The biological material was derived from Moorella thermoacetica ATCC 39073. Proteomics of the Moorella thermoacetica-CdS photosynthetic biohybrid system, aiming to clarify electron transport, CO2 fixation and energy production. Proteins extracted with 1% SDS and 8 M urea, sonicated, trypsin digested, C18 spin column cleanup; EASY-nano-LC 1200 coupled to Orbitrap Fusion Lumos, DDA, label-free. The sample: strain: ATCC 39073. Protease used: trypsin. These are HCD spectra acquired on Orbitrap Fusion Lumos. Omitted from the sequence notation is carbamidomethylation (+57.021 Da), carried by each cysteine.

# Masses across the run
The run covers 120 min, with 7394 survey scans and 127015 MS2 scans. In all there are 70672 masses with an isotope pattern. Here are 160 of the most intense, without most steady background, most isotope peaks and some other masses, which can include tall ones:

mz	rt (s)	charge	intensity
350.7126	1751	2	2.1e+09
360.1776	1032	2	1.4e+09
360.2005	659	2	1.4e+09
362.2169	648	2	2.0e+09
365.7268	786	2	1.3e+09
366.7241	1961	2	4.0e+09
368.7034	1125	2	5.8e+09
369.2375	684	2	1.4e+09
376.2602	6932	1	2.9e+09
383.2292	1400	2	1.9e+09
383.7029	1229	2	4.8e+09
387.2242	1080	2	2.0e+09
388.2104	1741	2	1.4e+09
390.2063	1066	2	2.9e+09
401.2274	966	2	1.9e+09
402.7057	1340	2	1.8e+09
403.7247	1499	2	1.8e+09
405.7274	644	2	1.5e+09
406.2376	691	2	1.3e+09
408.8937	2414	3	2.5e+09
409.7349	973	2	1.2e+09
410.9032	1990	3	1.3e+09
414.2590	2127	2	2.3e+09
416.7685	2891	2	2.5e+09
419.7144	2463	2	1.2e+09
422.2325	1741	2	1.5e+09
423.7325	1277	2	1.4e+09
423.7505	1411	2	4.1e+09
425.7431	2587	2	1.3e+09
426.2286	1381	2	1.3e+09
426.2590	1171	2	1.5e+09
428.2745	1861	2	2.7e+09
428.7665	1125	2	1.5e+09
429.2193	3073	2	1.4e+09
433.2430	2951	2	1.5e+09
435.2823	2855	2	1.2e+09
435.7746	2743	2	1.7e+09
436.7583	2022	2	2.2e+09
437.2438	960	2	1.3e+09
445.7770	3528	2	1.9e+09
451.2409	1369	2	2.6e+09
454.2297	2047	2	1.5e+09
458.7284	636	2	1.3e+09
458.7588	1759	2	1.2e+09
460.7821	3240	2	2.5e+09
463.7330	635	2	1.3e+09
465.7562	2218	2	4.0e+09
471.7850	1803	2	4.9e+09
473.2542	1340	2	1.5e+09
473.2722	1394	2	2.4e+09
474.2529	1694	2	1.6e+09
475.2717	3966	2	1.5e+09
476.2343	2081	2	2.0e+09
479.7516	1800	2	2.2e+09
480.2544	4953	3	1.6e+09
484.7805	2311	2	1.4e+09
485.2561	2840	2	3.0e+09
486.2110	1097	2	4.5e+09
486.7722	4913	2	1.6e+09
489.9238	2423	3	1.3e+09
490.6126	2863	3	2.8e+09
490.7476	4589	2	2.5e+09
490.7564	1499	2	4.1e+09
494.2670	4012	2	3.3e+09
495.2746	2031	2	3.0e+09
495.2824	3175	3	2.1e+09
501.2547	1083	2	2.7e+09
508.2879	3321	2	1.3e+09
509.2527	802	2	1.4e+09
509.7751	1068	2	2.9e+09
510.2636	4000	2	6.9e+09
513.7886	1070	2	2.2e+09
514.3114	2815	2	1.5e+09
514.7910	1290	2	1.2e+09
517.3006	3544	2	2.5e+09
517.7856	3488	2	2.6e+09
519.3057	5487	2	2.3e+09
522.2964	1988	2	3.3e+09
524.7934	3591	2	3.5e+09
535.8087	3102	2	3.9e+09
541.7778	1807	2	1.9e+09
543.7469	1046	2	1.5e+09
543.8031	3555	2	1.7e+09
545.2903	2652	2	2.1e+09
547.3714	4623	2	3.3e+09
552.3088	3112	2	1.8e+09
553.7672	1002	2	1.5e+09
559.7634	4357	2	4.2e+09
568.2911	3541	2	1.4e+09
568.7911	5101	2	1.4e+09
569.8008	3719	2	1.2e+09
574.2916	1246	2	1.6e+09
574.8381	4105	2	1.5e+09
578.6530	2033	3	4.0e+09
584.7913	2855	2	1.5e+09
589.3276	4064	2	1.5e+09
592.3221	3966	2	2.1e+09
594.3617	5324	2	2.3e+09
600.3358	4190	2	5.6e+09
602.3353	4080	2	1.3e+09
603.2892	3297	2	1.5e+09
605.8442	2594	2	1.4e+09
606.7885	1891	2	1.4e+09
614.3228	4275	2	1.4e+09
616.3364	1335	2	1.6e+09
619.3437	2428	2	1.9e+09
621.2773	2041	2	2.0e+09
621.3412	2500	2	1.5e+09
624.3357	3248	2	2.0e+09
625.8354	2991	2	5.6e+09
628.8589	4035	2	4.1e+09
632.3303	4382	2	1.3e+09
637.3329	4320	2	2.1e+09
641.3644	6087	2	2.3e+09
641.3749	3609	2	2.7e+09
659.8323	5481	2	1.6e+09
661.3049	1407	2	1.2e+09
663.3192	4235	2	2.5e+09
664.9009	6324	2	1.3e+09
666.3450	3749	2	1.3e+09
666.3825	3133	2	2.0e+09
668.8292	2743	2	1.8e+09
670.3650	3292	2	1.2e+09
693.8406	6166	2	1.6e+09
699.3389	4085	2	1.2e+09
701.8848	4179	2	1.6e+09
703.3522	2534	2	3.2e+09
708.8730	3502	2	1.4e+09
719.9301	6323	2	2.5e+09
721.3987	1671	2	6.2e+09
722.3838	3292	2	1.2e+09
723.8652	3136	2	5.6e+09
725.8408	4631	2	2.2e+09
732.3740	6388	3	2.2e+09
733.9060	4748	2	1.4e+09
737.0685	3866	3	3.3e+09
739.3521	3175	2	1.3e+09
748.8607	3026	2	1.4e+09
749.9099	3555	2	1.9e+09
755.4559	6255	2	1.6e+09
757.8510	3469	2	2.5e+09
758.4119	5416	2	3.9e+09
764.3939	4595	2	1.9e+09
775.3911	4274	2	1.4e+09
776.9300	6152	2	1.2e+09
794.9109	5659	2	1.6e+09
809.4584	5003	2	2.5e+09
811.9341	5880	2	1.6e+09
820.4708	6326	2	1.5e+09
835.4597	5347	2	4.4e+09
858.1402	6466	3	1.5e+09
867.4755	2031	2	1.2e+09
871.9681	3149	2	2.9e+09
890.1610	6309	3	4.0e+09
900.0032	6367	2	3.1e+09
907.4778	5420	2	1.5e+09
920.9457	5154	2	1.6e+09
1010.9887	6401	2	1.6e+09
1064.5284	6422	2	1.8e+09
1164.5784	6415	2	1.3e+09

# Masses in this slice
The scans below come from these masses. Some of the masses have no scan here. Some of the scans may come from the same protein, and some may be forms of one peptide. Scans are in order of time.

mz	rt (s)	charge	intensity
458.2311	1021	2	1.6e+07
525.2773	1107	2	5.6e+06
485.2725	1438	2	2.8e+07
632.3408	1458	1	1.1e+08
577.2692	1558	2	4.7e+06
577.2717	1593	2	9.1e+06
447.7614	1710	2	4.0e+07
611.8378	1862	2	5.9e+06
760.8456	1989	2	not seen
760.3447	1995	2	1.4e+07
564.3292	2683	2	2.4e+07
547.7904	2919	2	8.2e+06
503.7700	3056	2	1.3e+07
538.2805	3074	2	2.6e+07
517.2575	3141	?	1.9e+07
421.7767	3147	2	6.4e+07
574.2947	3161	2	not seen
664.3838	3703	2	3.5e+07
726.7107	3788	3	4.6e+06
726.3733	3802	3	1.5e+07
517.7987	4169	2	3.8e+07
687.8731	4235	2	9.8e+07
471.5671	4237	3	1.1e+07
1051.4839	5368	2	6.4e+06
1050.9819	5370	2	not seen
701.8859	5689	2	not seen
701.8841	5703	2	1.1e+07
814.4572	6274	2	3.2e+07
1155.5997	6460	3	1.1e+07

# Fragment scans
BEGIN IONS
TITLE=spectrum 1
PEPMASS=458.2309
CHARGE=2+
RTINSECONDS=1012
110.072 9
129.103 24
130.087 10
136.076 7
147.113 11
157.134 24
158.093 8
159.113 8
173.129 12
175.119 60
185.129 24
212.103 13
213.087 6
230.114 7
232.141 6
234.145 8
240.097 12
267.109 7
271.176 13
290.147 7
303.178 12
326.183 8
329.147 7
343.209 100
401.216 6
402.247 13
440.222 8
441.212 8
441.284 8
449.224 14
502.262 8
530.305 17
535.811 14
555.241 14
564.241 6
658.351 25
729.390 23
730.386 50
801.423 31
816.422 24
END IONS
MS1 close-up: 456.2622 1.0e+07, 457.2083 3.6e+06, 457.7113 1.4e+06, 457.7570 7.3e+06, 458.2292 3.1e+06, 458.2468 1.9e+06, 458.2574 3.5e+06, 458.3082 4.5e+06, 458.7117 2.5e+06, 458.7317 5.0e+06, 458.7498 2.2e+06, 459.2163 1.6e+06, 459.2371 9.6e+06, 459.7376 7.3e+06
Labelled peaks:
y1: 175.119
y3: 343.209
y6: 658.351
y1-NH3: 158.093
y3-NH3: 326.183
y4-NH3: 441.212
b2-H2O: 240.097
b4-H2O: 440.222
b5-H2O: 555.241
a2: 230.114
precursor-H2O++: 449.224
ID: QESLDPAR (confidence 0.55)
Protein: SLH domain-containing protein (Moth_0189, Q2RM15), if the peptide is right
Likely interfering peptide: IAAEQVAGR (2+, m/z 457.76): b2 185.129, y2 232.141, y3 303.178, y4 402.247, y5 530.305, y7 730.386, y8 801.423

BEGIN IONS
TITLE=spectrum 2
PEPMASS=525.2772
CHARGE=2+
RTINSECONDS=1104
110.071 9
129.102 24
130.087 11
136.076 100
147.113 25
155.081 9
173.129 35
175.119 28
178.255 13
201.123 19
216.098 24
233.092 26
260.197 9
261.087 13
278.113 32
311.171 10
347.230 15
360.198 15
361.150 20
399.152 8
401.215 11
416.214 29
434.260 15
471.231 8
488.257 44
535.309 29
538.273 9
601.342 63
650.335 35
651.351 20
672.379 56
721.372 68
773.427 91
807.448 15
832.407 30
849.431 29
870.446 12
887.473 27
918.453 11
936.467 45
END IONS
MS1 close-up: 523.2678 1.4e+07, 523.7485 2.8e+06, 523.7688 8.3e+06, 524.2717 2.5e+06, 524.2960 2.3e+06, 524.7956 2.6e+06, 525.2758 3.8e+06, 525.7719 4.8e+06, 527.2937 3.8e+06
Labelled peaks:
y1: 147.113
y2: 260.197
y3: 347.230
y4: 434.260
y5: 535.309
y6: 650.335
y7: 721.372
y8: 849.431
y9: 936.467
b2: 201.123
y1-H2O: 129.102
y1-NH3: 130.087
y8-NH3: 832.407
y8-H2O++: 416.214
y9-H2O: 918.453
b3-H2O: 311.171
a2: 173.129
ID: LSQADTSSLK (confidence 0.99)
Protein: SLH domain-containing protein (Moth_0189, Q2RM15)
Likely interfering peptide: YNTALQNAR (2+, m/z 525.77): y1 175.119, b2 278.113, y3 360.198, y4 488.257, y5 601.342, y6 672.379, y7 773.427, y8 887.473

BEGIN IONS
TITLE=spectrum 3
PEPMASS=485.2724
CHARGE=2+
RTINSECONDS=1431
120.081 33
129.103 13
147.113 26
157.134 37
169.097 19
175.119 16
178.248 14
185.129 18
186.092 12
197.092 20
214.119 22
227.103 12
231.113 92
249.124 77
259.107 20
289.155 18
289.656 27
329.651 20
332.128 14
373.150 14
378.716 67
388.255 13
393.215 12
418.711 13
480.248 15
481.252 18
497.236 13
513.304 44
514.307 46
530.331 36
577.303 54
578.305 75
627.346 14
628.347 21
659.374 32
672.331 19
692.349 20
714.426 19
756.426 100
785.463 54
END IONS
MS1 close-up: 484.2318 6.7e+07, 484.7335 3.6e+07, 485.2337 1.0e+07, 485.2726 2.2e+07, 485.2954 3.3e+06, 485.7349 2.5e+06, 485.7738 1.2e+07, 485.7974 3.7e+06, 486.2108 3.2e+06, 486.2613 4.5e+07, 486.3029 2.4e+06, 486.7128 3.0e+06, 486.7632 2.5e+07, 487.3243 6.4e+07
Labelled peaks:
y1: 147.113
y4: 388.255
y6: 530.331
y7: 659.374
y8: 756.426
y8++: 378.716
b2: 214.119
y1-H2O: 129.103
y6-NH3: 513.304
b2-NH3: 197.092
internal PEAAAG: 497.236
ID: VNPEAAAGIK (confidence 0.99)
Protein: SLH domain-containing protein (Moth_0189, Q2RM15)

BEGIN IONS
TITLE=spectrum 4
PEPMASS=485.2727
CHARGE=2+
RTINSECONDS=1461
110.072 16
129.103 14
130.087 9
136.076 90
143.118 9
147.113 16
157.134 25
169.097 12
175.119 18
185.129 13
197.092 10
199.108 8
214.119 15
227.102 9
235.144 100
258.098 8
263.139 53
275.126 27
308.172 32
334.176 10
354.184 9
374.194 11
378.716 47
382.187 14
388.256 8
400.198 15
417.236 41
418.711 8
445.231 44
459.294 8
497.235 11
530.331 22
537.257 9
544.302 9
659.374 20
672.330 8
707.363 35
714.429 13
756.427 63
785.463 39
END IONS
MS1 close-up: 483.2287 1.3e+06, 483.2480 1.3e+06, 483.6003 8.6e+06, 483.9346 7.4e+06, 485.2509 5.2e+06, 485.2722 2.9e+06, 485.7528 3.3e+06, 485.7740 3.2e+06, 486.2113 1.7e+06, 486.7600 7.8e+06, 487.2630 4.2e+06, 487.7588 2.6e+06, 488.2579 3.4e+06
Same precursor as scan 3. Shared peaks include that scan's b2, y1, y4, y6, y7, y8 and y8++.
Labelled peaks:
y1: 147.113
y4: 388.256
y5: 459.294
y6: 530.331
y7: 659.374
y8: 756.427
y8++: 378.716
b2: 214.119
y1-H2O: 129.103
y1-NH3: 130.087
b2-NH3: 197.092
internal PEAAAG: 497.235
ID: VNPEAAAGIK (confidence 0.99)
Protein: SLH domain-containing protein (Moth_0189, Q2RM15)

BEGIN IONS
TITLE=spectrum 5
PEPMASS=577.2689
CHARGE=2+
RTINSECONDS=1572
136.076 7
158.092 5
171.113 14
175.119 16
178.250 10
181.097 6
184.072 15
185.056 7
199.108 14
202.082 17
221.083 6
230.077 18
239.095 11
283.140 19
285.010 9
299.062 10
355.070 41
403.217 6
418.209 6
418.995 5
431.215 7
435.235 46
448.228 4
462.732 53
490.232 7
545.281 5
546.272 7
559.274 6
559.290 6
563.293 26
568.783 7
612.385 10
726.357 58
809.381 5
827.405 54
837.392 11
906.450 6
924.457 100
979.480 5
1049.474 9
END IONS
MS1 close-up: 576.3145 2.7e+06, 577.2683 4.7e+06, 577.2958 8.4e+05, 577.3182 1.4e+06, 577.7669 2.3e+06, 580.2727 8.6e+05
Labelled peaks:
y1: 175.119
y3: 435.235
y4: 563.293
y5: 726.357
y6: 827.405
y7: 924.457
y7++: 462.732
b2: 230.077
y1-NH3: 158.092
y3-NH3: 418.209
y4-H2O: 545.281
y4-NH3: 546.272
y7-H2O: 906.450
a2: 202.082
internal PT-CO: 171.113
internal PT-H2O: 181.097
internal PT: 199.108
internal PTYQ: 490.232
Imm-Y: 136.076
ID: NDPTYQPYR (confidence 0.99)
Protein: SLH domain-containing protein (Moth_0189, Q2RM15)

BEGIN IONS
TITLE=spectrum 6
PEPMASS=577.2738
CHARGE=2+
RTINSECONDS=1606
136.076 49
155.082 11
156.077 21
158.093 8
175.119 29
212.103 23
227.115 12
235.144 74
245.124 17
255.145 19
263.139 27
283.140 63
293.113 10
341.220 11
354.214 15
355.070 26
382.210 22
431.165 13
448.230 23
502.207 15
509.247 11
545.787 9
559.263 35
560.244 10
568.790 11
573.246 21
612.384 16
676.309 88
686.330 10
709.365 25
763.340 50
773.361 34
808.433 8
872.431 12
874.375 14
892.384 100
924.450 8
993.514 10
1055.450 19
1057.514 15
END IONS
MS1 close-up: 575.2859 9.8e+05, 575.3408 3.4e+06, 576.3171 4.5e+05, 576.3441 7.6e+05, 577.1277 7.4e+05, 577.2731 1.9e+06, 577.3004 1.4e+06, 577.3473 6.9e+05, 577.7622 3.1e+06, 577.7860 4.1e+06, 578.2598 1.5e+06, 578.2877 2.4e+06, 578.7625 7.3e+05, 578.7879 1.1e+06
Labelled peaks:
y1: 175.119
y7: 924.450
y1-NH3: 158.093
Imm-Y: 136.076
ID: NDPTYQPYR (confidence 0.25)
Protein: SLH domain-containing protein (Moth_0189, Q2RM15), if the peptide is right

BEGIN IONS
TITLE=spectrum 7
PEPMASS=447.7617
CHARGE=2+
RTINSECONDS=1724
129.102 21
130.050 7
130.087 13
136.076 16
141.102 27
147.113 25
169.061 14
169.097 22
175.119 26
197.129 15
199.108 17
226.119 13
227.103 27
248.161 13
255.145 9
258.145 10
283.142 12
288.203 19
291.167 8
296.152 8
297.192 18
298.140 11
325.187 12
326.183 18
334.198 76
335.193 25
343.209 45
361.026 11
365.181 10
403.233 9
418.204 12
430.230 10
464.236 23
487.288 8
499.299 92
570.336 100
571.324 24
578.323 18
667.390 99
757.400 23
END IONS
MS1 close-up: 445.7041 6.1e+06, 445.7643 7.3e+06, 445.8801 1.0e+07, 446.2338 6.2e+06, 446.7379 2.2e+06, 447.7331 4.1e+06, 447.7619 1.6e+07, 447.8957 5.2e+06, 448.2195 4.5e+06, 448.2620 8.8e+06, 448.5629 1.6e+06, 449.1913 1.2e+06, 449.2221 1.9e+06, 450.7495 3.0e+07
Labelled peaks:
y1: 175.119
y3: 343.209
y5: 499.299
y6: 570.336
y7: 667.390
y7++: 334.198
b4: 325.187
y3-NH3: 326.183
a4: 297.192
internal PA-CO: 141.102
internal PA: 169.097
internal VP: 197.129
internal PAG: 226.119
ID: GGLPAGVPAR (confidence 0.99)
Protein: SLH domain-containing protein (Moth_0189, Q2RM15)

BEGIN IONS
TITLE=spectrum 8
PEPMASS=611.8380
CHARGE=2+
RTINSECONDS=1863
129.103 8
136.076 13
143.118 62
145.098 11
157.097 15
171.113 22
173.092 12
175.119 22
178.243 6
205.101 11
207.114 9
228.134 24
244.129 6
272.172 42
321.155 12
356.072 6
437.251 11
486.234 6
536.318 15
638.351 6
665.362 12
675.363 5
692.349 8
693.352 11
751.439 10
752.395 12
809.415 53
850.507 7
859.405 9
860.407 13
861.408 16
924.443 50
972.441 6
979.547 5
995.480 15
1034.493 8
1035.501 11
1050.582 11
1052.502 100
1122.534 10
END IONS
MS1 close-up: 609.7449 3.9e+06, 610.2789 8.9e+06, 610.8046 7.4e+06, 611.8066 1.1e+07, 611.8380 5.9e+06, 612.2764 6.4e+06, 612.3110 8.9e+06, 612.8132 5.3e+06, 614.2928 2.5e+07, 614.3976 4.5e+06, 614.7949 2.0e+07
Labelled peaks:
y5: 638.351
y6: 751.439
y7: 850.507
y8: 979.547
y9: 1050.582
b2: 173.092
b3: 244.129
y1-H2O: 129.103
a2: 145.098
ID: TAAEVLFTDKK (confidence 0.90)
Protein: SLH domain-containing protein (Moth_0189, Q2RM15)

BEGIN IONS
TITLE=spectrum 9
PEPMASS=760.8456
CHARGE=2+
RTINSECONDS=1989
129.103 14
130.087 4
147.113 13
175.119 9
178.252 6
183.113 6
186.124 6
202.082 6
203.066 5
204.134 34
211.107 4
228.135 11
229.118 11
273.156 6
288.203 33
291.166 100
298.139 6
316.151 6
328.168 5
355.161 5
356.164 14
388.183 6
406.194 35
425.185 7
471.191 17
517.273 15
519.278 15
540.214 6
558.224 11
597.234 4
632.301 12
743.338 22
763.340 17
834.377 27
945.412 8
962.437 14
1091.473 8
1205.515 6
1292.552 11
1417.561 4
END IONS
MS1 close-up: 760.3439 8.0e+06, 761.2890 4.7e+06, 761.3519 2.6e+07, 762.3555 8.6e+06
Labelled peaks:
y1: 175.119
y2: 288.203
y4: 517.273
y5: 632.301
y6: 763.340
y7: 834.377
y8: 962.437
y9: 1091.473
y10: 1205.515
y11: 1292.552
b2: 228.135
y8-NH3: 945.412
b2-NH3: 211.107
b3-NH3: 298.139
ID: LNSNEQAMDNDLR selected as M+1 (confidence 0.95)
Protein: SLH domain-containing protein (Moth_0189, Q2RM15)

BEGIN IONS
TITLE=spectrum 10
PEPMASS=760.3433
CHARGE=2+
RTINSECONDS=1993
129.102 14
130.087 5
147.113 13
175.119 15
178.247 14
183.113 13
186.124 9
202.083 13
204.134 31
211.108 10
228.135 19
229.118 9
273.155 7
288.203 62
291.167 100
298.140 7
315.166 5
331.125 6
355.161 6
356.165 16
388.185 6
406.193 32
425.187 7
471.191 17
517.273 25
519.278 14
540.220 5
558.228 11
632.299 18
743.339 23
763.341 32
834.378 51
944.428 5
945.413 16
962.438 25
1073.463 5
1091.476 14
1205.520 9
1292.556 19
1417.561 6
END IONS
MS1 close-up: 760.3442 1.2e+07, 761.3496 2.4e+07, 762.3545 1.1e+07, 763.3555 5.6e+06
Labelled peaks:
y1: 175.119
y2: 288.203
y4: 517.273
y5: 632.299
y6: 763.341
y7: 834.378
y8: 962.438
y9: 1091.476
y10: 1205.520
y11: 1292.556
b2: 228.135
b3: 315.166
y8-H2O: 944.428
y8-NH3: 945.413
y9-H2O: 1073.463
b2-NH3: 211.108
b3-NH3: 298.140
internal NS: 202.083
internal DL: 229.118
internal SNE: 331.125
ID: LNSNEQAMDNDLR (confidence 0.99)
Protein: SLH domain-containing protein (Moth_0189, Q2RM15)

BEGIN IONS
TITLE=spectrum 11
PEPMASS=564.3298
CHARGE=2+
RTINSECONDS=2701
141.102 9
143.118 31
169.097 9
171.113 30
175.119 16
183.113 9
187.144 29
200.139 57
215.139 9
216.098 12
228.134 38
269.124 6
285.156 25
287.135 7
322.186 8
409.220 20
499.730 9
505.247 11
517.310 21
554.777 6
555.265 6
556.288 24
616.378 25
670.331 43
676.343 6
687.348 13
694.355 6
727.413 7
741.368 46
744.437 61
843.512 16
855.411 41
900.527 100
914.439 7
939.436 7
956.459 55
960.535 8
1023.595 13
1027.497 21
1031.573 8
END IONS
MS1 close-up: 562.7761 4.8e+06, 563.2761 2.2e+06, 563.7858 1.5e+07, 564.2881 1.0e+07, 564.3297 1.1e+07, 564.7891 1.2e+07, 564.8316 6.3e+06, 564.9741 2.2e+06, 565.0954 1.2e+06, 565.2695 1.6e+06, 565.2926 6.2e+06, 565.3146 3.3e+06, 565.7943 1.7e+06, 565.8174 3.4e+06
Labelled peaks:
y1: 175.119
y4: 517.310
y5: 616.378
y6: 744.437
y7: 843.512
y8: 900.527
b2: 228.134
b3: 285.156
y6-NH3: 727.413
a2: 200.139
internal TI-CO: 187.144
internal TI: 215.139
ID: NLGVQVTIQR (confidence 0.99)
Protein: UPF0237 protein Moth_1378 (Moth_1378, Q2RIP8)
Likely interfering peptide: VATNANFSFR (2+, m/z 563.79): b2 171.113, y2 322.186, y3 409.220, y4 556.288, y5 670.331, y6 741.368, y7 855.411, y8 956.459, y9 1027.497

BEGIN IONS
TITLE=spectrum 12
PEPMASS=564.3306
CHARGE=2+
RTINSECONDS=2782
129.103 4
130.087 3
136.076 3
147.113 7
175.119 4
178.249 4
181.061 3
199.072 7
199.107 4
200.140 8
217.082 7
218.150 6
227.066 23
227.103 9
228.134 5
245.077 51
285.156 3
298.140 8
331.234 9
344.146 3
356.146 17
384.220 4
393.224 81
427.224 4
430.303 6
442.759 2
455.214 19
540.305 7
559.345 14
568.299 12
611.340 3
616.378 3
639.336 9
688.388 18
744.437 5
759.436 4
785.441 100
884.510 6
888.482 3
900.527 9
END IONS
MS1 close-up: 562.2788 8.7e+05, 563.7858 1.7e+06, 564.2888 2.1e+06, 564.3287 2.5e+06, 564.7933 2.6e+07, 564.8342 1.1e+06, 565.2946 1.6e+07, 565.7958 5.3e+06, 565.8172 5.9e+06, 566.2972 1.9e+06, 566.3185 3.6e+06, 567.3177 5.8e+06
Same precursor as scan 11. Shared peaks include that scan's b2, b3, y1, y5, y6 and y8.
Labelled peaks:
y1: 175.119
y5: 616.378
y6: 744.437
y8: 900.527
b2: 228.134
b3: 285.156
b4: 384.220
a2: 200.140
ID: NLGVQVTIQR (confidence 0.90)
Protein: UPF0237 protein Moth_1378 (Moth_1378, Q2RIP8)
Likely interfering peptide: EDVPEEVLAK (2+, m/z 564.79): y1 147.113, y2 218.150, b2 245.077, y3 331.234, b3 344.146, y4 430.303, y5 559.345, y6 688.388, y7 785.441, y8 884.510

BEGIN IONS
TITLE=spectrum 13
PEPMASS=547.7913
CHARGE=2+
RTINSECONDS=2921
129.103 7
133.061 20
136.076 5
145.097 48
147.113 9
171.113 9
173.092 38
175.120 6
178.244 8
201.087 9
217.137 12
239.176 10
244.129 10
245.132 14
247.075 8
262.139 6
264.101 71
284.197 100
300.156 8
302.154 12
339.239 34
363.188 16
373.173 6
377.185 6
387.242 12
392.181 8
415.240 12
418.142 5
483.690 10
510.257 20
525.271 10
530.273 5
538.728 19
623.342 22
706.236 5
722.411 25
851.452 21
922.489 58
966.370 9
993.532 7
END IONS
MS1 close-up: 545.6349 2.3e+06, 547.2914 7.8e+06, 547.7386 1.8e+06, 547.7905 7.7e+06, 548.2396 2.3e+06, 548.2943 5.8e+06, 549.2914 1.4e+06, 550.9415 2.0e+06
Relative to scan 8, this peptide measures about 128.09 Da lighter. The peaks in common include scan 8's b2 and b3. Shifted by that mass: scan 8's y5 to 510.257 (y4 here), y6 to 623.342 (y5 here), y7 to 722.411 (y6 here), y8 to 851.452 (y7 here), y9 to 922.489 (y8 here).
Labelled peaks:
y1: 147.113
y2: 262.139
y3: 363.188
y4: 510.257
y5: 623.342
y6: 722.411
y7: 851.452
y8: 922.489
y9: 993.532
b2: 173.092
b3: 244.129
b4: 373.173
y1-H2O: 129.103
a2: 145.097
internal AEV: 300.156
ID: TAAEVLFTDK (confidence 0.99)
Protein: SLH domain-containing protein (Moth_0189, Q2RM15)

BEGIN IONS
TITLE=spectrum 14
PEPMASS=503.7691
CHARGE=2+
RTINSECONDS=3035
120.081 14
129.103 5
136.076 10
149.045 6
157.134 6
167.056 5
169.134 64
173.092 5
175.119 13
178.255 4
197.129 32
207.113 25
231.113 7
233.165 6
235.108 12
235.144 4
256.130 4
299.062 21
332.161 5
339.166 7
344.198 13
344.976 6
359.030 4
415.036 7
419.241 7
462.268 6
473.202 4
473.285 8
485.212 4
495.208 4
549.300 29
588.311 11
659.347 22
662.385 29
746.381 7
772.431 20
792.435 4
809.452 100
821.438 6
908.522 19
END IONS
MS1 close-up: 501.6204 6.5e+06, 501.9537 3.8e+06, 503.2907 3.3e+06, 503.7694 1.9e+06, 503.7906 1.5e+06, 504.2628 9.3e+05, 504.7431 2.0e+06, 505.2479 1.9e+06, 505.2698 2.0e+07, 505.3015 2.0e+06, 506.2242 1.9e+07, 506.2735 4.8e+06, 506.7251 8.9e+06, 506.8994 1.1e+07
Labelled peaks:
y1: 175.119
y4: 473.285
y5: 588.311
y6: 659.347
y7: 772.431
b2: 235.108
a2: 207.113
Imm-F: 120.081
ID: SFLADVQAR (confidence 0.98)
Protein: SLH domain-containing protein (Moth_0189, Q2RM15)

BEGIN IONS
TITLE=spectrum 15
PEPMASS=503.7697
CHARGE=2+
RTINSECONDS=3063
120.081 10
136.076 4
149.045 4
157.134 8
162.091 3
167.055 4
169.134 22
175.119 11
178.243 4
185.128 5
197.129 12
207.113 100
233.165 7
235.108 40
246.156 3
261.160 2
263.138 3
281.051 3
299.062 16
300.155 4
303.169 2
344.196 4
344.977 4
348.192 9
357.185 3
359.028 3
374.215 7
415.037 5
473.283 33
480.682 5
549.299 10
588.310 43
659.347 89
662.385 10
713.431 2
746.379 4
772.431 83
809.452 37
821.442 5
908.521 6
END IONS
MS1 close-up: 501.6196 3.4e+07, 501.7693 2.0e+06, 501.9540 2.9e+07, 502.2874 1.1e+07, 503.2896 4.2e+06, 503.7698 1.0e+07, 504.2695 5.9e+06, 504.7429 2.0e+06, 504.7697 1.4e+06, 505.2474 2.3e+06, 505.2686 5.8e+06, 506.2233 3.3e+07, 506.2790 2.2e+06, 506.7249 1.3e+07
Same precursor as scan 14 and at about the same time. The peaks in common include scan 14's b2, y1, y4, y5, y6 and y7.
Labelled peaks:
y1: 175.119
y2: 246.156
y3: 374.215
y4: 473.283
y5: 588.310
y6: 659.347
y7: 772.431
b2: 235.108
b3: 348.192
y3-NH3: 357.185
a2: 207.113
internal LA-CO: 157.134
internal LA: 185.128
internal FL-CO: 233.165
internal FL: 261.160
internal LAD: 300.155
Imm-F: 120.081
ID: SFLADVQAR (confidence 0.99)
Protein: SLH domain-containing protein (Moth_0189, Q2RM15)

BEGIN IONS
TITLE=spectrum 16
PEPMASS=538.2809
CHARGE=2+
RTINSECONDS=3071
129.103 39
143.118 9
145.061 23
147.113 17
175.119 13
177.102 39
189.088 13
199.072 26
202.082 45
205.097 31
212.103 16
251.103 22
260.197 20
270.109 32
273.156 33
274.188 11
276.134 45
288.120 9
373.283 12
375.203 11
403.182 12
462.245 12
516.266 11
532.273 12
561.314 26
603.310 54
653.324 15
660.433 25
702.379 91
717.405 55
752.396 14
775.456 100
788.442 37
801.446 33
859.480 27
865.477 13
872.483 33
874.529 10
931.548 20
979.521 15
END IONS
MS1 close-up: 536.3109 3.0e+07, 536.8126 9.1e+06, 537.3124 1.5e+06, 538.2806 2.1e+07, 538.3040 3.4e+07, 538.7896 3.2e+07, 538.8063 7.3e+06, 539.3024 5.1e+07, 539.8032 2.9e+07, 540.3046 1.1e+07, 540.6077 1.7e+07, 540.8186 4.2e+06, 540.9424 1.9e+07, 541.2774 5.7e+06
Labelled peaks:
y1: 175.119
y3: 462.245
y4: 561.314
y6: 717.405
y7: 788.442
y8: 859.480
b3: 288.120
b2-H2O: 199.072
b3-H2O: 270.109
a2: 189.088
ID: DTAAGVVTWR (confidence 0.99)
Protein: SLH domain-containing protein (Moth_0189, Q2RM15)
Likely interfering peptide: GFAVVAEEVR (2+, m/z 538.79): b2 205.097, y2 274.188, b3 276.134, b4 375.203, y4 532.273, y5 603.310, y6 702.379, y7 801.446, y8 872.483

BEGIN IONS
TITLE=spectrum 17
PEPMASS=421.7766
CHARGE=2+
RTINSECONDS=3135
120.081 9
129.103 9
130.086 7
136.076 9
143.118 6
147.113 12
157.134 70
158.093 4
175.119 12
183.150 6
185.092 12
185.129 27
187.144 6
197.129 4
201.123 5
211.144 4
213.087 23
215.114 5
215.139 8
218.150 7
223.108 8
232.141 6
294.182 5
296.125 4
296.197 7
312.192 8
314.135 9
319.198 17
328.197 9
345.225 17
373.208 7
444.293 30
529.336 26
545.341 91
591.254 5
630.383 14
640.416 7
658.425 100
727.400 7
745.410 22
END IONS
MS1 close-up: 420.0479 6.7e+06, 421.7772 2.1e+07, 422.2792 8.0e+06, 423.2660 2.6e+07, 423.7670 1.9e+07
Labelled peaks:
y1: 175.119
y2: 232.141
y3: 345.225
y4: 444.293
y5: 545.341
y6: 658.425
b2: 185.129
y1-NH3: 158.093
y2-NH3: 215.114
y3-NH3: 328.197
y6-H2O: 640.416
a2: 157.134
internal IT-CO: 187.144
internal IT-H2O: 197.129
internal TV: 201.123
internal IT: 215.139
ID: AIITVLGR (confidence 0.99)
Protein: UPF0237 protein Moth_1378 (Moth_1378, Q2RIP8)

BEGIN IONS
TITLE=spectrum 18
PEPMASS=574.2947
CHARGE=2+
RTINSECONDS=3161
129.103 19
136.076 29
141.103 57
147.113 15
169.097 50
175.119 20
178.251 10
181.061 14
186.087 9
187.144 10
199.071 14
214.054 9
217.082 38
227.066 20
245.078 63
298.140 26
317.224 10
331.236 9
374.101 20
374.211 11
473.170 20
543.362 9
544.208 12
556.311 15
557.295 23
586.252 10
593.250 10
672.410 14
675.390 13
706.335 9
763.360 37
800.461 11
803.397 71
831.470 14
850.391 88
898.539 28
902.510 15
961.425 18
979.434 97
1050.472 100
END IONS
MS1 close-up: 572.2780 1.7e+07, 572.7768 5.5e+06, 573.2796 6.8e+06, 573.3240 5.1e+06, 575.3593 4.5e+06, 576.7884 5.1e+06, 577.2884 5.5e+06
Labelled peaks:
y1: 147.113
y6: 675.390
y8: 831.470
y9: 902.510
b2: 245.078
b6: 586.252
y1-H2O: 129.103
b2-H2O: 227.066
a2: 217.082
ID: DEAGVNALVMK selected as M+1 (confidence 0.99)
Protein: SLH domain-containing protein (Moth_0189, Q2RM15)

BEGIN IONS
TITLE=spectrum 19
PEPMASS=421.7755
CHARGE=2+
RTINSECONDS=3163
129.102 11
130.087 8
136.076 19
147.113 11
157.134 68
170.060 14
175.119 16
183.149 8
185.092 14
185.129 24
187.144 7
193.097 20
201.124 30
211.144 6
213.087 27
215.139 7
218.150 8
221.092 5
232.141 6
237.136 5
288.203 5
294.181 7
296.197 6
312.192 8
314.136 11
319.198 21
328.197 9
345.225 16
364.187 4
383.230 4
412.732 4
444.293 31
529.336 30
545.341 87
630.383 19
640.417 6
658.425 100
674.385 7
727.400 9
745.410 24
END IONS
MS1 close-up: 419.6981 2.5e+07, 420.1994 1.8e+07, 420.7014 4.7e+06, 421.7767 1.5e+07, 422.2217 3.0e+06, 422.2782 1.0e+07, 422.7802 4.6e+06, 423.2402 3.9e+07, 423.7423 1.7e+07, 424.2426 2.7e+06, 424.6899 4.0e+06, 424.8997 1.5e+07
The same precursor as scan 17 and at about the same time. Recurring here: that scan's b2, y1, y2, y3, y4, y5 and y6.
Labelled peaks:
y1: 175.119
y2: 232.141
y3: 345.225
y4: 444.293
y5: 545.341
y6: 658.425
b2: 185.129
y3-NH3: 328.197
y6-H2O: 640.417
a2: 157.134
internal IT-CO: 187.144
internal TV: 201.124
internal IT: 215.139
ID: AIITVLGR (confidence 0.99)
Protein: UPF0237 protein Moth_1378 (Moth_1378, Q2RIP8)

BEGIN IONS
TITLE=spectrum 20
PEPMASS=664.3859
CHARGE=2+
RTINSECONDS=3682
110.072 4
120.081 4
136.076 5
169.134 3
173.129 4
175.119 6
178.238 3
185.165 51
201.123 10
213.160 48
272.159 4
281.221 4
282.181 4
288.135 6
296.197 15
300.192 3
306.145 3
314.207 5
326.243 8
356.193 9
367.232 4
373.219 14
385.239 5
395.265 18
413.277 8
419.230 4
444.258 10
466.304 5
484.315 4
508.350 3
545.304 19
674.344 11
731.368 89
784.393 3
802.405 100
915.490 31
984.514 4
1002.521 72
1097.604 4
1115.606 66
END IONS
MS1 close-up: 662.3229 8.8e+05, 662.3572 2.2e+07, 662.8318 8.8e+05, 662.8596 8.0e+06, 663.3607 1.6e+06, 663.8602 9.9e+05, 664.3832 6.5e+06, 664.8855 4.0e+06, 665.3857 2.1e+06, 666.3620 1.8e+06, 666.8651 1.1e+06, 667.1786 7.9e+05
Labelled peaks:
y1: 175.119
y3: 373.219
y4: 444.258
y5: 545.304
y6: 674.344
y7: 731.368
y8: 802.405
y9: 915.490
y10: 1002.521
y11: 1115.606
b2: 213.160
b3: 326.243
b4: 413.277
y3-NH3: 356.193
y8-H2O: 784.393
y10-H2O: 984.514
y11-H2O: 1097.604
b4-H2O: 395.265
b5-H2O: 508.350
a2: 185.165
internal LS-CO: 173.129
internal LS: 201.123
internal SLA: 272.159
internal VLS-H2O: 282.181
internal LSL-H2O: 296.197
internal VLS: 300.192
internal LSL: 314.207
ID: LVLSLAGETAPTR (confidence 0.99)
Protein: SLH domain-containing protein (Moth_0189, Q2RM15)

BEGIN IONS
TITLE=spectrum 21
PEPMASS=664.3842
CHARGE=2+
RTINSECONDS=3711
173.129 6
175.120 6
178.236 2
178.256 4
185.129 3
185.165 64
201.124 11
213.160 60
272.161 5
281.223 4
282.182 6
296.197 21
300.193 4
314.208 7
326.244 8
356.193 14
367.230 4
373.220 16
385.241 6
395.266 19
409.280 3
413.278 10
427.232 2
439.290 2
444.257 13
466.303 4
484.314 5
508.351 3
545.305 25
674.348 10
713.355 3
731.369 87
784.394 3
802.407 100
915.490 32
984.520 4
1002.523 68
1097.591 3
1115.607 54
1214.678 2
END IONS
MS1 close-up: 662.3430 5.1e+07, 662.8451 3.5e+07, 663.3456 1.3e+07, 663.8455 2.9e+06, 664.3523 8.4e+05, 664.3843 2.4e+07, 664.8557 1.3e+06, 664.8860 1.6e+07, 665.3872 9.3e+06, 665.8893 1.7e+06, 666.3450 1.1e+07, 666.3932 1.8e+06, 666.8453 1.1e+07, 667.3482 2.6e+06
Same precursor as scan 20 and at about the same time. Shared peaks include scan 20's y4, y5, y6, y7, y8, y9, y10 and y11.
Labelled peaks:
y1: 175.120
y3: 373.220
y4: 444.257
y5: 545.305
y6: 674.348
y7: 731.369
y8: 802.407
y9: 915.490
y10: 1002.523
y11: 1115.607
y12: 1214.678
b2: 213.160
b3: 326.244
b4: 413.278
y3-NH3: 356.193
y4-NH3: 427.232
y7-H2O: 713.355
y8-H2O: 784.394
y10-H2O: 984.520
y11-H2O: 1097.591
b4-H2O: 395.266
b5-H2O: 508.351
a2: 185.165
internal LS-CO: 173.129
internal LA: 185.129
internal LS: 201.124
internal SLA: 272.161
internal VLS-H2O: 282.182
internal LSL-H2O: 296.197
internal VLS: 300.193
internal LSL: 314.208
ID: LVLSLAGETAPTR (confidence 0.99)
Protein: SLH domain-containing protein (Moth_0189, Q2RM15)

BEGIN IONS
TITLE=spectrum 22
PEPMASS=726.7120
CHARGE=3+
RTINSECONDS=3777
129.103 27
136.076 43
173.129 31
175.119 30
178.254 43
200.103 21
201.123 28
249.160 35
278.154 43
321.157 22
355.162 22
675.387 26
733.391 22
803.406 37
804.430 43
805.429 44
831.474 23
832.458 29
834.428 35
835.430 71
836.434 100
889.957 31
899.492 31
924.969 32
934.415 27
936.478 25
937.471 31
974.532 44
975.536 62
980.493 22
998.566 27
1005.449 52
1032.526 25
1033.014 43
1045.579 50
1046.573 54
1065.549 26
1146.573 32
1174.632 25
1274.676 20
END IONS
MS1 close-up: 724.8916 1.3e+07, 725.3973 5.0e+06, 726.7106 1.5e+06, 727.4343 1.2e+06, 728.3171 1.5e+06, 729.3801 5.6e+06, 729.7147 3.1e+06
Labelled peaks:
y2: 278.154
y6: 675.387
y8: 831.474
y12: 1274.676
y18++: 924.969
y20++: 1032.526
b2: 201.123
b11: 1146.573
y1-H2O: 129.103
y19-NH3++: 980.493
a2: 173.129
ID: LSQADTSSLKDEAGVNALVMK selected as M+1 (confidence 0.90)
Protein: SLH domain-containing protein (Moth_0189, Q2RM15)

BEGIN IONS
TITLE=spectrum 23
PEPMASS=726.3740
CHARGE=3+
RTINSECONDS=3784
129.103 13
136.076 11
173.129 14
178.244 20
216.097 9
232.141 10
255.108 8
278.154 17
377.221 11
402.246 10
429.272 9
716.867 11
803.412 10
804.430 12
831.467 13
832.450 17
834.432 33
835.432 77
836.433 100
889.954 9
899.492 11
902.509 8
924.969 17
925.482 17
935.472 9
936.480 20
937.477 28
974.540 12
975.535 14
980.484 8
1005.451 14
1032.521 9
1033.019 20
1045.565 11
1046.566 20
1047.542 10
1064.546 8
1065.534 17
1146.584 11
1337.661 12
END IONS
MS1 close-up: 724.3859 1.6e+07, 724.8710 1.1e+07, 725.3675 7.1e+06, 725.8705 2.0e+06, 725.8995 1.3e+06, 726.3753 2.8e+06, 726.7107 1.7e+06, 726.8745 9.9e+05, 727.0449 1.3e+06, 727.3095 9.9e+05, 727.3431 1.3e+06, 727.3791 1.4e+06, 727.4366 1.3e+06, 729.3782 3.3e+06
Labelled peaks:
y2: 278.154
y3: 377.221
y8: 831.467
y9: 902.509
y18++: 924.969
y20++: 1032.521
b11: 1146.584
y1-H2O: 129.103
y19-NH3++: 980.484
a2: 173.129
y20++ isotope: 1033.019
ID: LSQADTSSLKDEAGVNALVMK (confidence 0.90)
Protein: SLH domain-containing protein (Moth_0189, Q2RM15)

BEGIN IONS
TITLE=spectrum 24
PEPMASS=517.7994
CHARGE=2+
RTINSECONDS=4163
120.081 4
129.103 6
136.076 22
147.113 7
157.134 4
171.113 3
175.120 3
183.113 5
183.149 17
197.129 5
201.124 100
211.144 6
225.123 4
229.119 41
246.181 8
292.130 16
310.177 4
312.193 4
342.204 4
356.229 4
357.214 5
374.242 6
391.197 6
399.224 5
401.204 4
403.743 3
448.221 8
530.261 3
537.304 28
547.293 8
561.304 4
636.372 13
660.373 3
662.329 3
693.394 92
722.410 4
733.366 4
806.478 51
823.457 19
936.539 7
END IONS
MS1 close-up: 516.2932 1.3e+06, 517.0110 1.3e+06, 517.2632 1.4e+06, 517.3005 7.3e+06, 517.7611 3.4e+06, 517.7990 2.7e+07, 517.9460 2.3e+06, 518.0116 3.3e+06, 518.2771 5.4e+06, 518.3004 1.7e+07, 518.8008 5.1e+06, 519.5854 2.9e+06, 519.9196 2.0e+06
Labelled peaks:
y1: 147.113
y2: 246.181
y3: 374.242
y4: 537.304
y5: 636.372
y6: 693.394
y7: 806.478
y7++: 403.743
b2: 229.119
b3: 342.204
b4: 399.224
y1-H2O: 129.103
y3-H2O: 356.229
y3-NH3: 357.214
y5-NH3++: 310.177
a2: 201.124
internal LG: 171.113
internal YQ: 292.130
internal VYQ: 391.197
internal GVYQ: 448.221
Imm-Y: 136.076
ID: DLLGVYQVK (confidence 0.99)
Protein: SLH domain-containing protein (Moth_0189, Q2RM15)
Likely interfering peptide: PLTGLEIYK (2+, m/z 517.30): b2 211.144, b3 312.193, y6 722.410, y7 823.457, y8 936.539

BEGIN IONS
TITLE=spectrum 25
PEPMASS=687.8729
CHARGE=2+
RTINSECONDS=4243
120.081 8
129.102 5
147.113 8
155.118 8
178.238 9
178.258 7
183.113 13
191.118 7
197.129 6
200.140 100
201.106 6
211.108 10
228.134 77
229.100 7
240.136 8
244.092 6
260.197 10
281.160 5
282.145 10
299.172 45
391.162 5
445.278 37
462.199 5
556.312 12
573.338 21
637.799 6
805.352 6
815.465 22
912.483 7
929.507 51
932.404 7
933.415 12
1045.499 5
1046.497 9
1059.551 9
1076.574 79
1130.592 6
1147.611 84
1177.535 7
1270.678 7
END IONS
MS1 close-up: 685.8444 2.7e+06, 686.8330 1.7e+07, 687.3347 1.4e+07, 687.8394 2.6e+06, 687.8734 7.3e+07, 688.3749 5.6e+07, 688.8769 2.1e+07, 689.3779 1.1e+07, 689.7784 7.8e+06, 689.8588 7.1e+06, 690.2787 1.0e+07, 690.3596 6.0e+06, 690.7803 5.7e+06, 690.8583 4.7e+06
Labelled peaks:
y1: 147.113
y2: 260.197
y4: 445.278
y5: 573.338
y7: 815.465
y8: 929.507
y9: 1076.574
y10: 1147.611
b2: 228.134
b3: 299.172
y1-H2O: 129.102
y5-NH3: 556.312
y8-NH3: 912.483
y9-NH3: 1059.551
y10-NH3: 1130.592
b2-NH3: 211.108
b3-H2O: 281.160
b3-NH3: 282.145
a2: 200.140
internal NE: 244.092
internal FNE: 391.162
internal AFNE: 462.199
Imm-F: 120.081
ID: NLAFNELQGQLK (confidence 0.99)
Protein: UPF0237 protein Moth_1378 (Moth_1378, Q2RIP8)

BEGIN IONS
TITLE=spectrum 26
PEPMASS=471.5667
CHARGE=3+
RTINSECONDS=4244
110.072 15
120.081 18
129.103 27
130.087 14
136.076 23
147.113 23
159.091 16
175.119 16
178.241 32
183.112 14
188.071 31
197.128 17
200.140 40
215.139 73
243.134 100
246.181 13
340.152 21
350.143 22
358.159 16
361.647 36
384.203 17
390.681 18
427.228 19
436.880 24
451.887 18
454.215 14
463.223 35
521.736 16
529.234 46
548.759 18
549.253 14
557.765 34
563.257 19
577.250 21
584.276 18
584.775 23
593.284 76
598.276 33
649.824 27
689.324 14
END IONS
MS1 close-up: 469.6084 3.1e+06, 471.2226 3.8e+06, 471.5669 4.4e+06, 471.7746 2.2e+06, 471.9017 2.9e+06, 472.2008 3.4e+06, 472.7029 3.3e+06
Labelled peaks:
y1: 147.113
y9++: 557.765
y10++: 593.284
y11++: 649.824
y1-H2O: 129.103
y1-NH3: 130.087
y9-H2O++: 548.759
y9-NH3++: 549.253
y10-H2O++: 584.276
y10-NH3++: 584.775
a2: 200.140
internal LQGQ: 427.228
Imm-F: 120.081
ID: NLAFNELQGQLK with a calcium ion in place of two protons (+37.947 Da); the site is not settled (confidence 0.35) or GFSARSACSARSR (confidence 0.10)
Another sequence also explains some of the peaks.
Protein: UPF0237 protein Moth_1378 (Moth_1378, Q2RIP8), if the peptide is right

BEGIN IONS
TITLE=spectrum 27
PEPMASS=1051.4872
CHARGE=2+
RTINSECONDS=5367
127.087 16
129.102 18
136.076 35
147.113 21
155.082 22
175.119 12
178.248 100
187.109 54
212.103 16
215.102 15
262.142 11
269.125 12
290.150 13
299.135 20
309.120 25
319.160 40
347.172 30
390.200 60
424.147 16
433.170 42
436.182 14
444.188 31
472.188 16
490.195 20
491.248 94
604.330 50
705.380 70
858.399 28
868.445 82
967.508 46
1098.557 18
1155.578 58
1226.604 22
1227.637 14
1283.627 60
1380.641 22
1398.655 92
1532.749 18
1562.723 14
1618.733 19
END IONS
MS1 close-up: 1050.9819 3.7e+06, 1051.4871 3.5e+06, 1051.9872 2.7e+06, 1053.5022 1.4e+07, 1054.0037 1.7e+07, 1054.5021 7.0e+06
Labelled peaks:
y1: 147.113
y2: 262.142
y3: 319.160
y4: 390.200
y5: 491.248
y6: 604.330
y7: 705.380
y8: 868.445
y9: 967.508
y10: 1098.557
y11: 1155.578
y12: 1226.604
y13: 1283.627
y14: 1398.655
y16: 1618.733
y17++: 858.399
b2: 215.102
y1-H2O: 129.102
y14-H2O: 1380.641
a2: 187.109
internal GP-CO: 127.087
internal GP: 155.082
internal GPG: 212.103
internal NGP: 269.125
internal PGYN(deam): 433.170
internal PGYN(deam)G: 490.195
Imm-Y: 136.076
ID: DVNGPGYN(deam)GAGMVYTLTAGDK selected as M+1 (confidence 0.90)
Protein: SLH domain-containing protein (Moth_0189, Q2RM15)

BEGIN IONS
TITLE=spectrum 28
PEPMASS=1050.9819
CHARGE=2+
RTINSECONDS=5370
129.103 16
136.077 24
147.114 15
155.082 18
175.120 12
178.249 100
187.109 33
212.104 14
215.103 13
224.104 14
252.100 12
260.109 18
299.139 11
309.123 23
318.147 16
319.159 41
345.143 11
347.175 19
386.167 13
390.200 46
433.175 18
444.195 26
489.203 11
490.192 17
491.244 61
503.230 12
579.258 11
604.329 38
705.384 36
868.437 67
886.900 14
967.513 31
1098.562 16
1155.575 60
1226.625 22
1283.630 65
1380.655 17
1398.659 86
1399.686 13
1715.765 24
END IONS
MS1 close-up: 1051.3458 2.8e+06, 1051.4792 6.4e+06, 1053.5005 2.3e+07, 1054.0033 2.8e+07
Labelled peaks:
y1: 147.114
y3: 319.159
y4: 390.200
y5: 491.244
y6: 604.329
y7: 705.384
y8: 868.437
y9: 967.513
y10: 1098.562
y11: 1155.575
y12: 1226.625
y13: 1283.630
y14: 1398.659
y17: 1715.765
y18++: 886.900
b2: 215.103
b4: 386.167
y1-H2O: 129.103
y14-H2O: 1380.655
a2: 187.109
internal GP: 155.082
internal GPG: 212.104
internal AGM: 260.109
internal PGY: 318.147
internal TAGD: 345.143
internal PGYN(deam): 433.175
internal PGYN(deam)G: 490.192
Imm-Y: 136.077
ID: DVNGPGYN(deam)GAGMVYTLTAGDK (confidence 0.99)
Protein: SLH domain-containing protein (Moth_0189, Q2RM15)

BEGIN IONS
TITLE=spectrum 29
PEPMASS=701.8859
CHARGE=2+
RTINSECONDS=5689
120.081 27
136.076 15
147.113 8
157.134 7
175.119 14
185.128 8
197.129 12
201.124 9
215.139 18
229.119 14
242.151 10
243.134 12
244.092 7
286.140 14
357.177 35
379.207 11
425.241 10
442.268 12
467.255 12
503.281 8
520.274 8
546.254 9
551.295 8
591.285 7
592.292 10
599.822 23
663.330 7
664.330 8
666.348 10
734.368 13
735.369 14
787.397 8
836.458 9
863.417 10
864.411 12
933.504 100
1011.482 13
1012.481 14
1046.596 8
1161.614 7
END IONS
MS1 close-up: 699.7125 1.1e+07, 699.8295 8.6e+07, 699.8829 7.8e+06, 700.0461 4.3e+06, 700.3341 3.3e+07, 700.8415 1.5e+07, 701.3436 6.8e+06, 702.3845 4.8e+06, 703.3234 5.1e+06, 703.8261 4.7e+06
Labelled peaks:
y1: 147.113
y4: 503.281
y5: 666.348
y7: 836.458
y8: 933.504
y8++: 467.255
y9: 1046.596
y10: 1161.614
b3: 242.151
b4: 357.177
internal GLD: 286.140
internal PGLYD: 546.254
Imm-Y: 136.076
ID: AGLDLPGLYDQLK (confidence 0.99)
Protein: SLH domain-containing protein (Moth_0189, Q2RM15)

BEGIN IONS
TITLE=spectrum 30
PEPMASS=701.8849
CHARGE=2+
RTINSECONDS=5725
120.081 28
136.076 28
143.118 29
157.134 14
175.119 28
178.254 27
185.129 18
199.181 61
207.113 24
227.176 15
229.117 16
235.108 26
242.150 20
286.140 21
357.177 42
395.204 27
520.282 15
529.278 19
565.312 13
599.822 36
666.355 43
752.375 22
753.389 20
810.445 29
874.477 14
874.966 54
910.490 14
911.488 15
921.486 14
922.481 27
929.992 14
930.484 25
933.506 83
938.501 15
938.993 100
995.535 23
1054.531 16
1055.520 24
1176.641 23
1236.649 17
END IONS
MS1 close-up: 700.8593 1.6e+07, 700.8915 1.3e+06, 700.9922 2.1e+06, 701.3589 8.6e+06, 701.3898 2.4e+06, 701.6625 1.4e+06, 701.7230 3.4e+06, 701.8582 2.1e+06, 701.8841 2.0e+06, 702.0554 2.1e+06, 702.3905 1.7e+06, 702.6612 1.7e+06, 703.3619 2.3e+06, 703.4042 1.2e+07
Same precursor as scan 29. Shared peaks include that scan's b3, b4, y5 and y8.
Labelled peaks:
y5: 666.355
y8: 933.506
b3: 242.150
b4: 357.177
Imm-Y: 136.076
ID: AGLDLPGLYDQLK (confidence 0.70)
Protein: SLH domain-containing protein (Moth_0189, Q2RM15), if the peptide is right

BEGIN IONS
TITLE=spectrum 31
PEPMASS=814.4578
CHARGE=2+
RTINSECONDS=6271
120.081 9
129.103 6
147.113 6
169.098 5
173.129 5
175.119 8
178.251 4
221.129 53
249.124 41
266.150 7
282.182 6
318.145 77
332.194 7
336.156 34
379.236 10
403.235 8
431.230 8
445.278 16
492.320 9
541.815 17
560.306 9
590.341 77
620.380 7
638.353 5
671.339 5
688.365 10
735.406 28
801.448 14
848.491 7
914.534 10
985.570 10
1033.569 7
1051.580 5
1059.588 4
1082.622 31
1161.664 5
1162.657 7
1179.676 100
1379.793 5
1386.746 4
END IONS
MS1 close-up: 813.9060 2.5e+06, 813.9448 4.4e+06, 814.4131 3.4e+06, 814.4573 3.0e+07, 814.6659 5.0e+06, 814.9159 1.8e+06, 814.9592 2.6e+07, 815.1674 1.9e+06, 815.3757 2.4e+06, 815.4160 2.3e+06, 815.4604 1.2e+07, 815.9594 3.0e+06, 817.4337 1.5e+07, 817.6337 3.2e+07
Labelled peaks:
y1: 147.113
y3: 332.194
y4: 445.278
y5: 560.306
y6: 688.365
y7: 801.448
y8: 914.534
y9: 985.570
y10: 1082.622
y10++: 541.815
y11: 1179.676
y11++: 590.341
y13: 1379.793
b2: 249.124
b3: 336.156
y1-H2O: 129.103
y6-NH3: 671.339
y11-H2O: 1161.664
y11-NH3: 1162.657
b3-H2O: 318.145
b4-H2O: 431.230
b10-NH3: 1051.580
a2: 221.129
internal PA: 169.098
internal PPA: 266.150
internal PAL: 282.182
internal LPPA: 379.236
internal PPALL: 492.320
internal PPALLQ: 620.380
internal PALLQD: 638.353
Imm-F: 120.081
ID: TFSLPPALLQDLGQK (confidence 0.99)
Protein: SLH domain-containing protein (Moth_0189, Q2RM15)

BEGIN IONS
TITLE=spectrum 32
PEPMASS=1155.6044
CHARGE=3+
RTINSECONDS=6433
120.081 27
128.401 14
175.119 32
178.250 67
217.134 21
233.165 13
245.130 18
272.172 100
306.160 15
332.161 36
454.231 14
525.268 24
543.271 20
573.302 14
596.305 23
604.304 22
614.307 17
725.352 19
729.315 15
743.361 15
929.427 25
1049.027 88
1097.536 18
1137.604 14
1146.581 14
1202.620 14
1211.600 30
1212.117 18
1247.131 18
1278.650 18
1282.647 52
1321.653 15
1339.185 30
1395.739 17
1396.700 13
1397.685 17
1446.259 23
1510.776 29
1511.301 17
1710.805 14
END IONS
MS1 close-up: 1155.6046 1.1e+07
Labelled peaks:
y1: 175.119
y11: 1321.653
y18++: 1049.027
y21++: 1211.600
y22++: 1247.131
y23++: 1282.647
y24++: 1339.185
y25++: 1395.739
y26++: 1446.259
b3: 332.161
b5: 573.302
y19-H2O++: 1097.536
y21-H2O++: 1202.620
internal PF-CO: 217.134
internal PF: 245.130
Imm-F: 120.081
ID: SPFIQTLIAALPDGTAIYNRPESTITNWAFR selected as M+1 (confidence 0.90)

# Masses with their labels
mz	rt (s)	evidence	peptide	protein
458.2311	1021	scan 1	QESLDPAR (uncertain)	SLH domain-containing protein (Q2RM15), if the peptide is right
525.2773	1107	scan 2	LSQADTSSLK	SLH domain-containing protein (Q2RM15)
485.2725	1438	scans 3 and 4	VNPEAAAGIK	SLH domain-containing protein (Q2RM15)
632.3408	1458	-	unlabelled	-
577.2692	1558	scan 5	NDPTYQPYR	SLH domain-containing protein (Q2RM15)
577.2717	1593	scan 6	NDPTYQPYR (only a guess)	SLH domain-containing protein (Q2RM15), if the peptide is right
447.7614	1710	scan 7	GGLPAGVPAR	SLH domain-containing protein (Q2RM15)
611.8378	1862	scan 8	TAAEVLFTDKK	SLH domain-containing protein (Q2RM15)
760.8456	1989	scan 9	LNSNEQAMDNDLR selected as M+1	SLH domain-containing protein (Q2RM15)
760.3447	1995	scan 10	LNSNEQAMDNDLR	SLH domain-containing protein (Q2RM15)
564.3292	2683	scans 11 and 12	NLGVQVTIQR	UPF0237 protein Moth_1378 (Q2RIP8)
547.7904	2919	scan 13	TAAEVLFTDK	SLH domain-containing protein (Q2RM15)
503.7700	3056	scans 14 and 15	SFLADVQAR	SLH domain-containing protein (Q2RM15)
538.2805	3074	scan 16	DTAAGVVTWR	SLH domain-containing protein (Q2RM15)
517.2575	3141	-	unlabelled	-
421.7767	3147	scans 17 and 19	AIITVLGR	UPF0237 protein Moth_1378 (Q2RIP8)
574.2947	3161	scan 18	DEAGVNALVMK selected as M+1	SLH domain-containing protein (Q2RM15)
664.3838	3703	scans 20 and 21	LVLSLAGETAPTR	SLH domain-containing protein (Q2RM15)
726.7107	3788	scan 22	LSQADTSSLKDEAGVNALVMK selected as M+1	SLH domain-containing protein (Q2RM15)
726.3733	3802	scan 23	LSQADTSSLKDEAGVNALVMK	SLH domain-containing protein (Q2RM15)
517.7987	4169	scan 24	DLLGVYQVK	SLH domain-containing protein (Q2RM15)
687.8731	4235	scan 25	NLAFNELQGQLK	UPF0237 protein Moth_1378 (Q2RIP8)
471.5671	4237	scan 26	NLAFNELQGQLK, carrying a calcium ion in place of two protons (+37.947 Da) at an undetermined site (only a guess)	UPF0237 protein Moth_1378 (Q2RIP8), if the peptide is right
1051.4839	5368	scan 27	DVNGPGYN(deam)GAGMVYTLTAGDK selected as M+1	SLH domain-containing protein (Q2RM15)
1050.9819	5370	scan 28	DVNGPGYN(deam)GAGMVYTLTAGDK	SLH domain-containing protein (Q2RM15)
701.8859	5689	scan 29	AGLDLPGLYDQLK	SLH domain-containing protein (Q2RM15)
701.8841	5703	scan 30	AGLDLPGLYDQLK (uncertain)	SLH domain-containing protein (Q2RM15), if the peptide is right
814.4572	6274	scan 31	TFSLPPALLQDLGQK	SLH domain-containing protein (Q2RM15)
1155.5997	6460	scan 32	SPFIQTLIAALPDGTAIYNRPESTITNWAFR selected as M+1	-

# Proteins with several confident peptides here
- Scans 2, 3, 4, 5, 7, 8, 9, 10, 13, 14, 15, 16, 18, 20, 21, 22, 23, 24, 27, 28, 29 and 31: 16 peptides of SLH domain-containing protein (Moth_0189, Q2RM15). These scans cover residues 32-53, 63-116, 181-200, 204-231, 276-306 and 318-326 of its 548 residues. Scans 1, 6 and 30 may belong here too.
- Scans 11, 12, 17, 19 and 25: 3 peptides of UPF0237 protein Moth_1378 (Moth_1378, Q2RIP8). These scans cover residues 7-14, 58-69 and 74-83 of its 93 residues. Scan 26 may belong here too.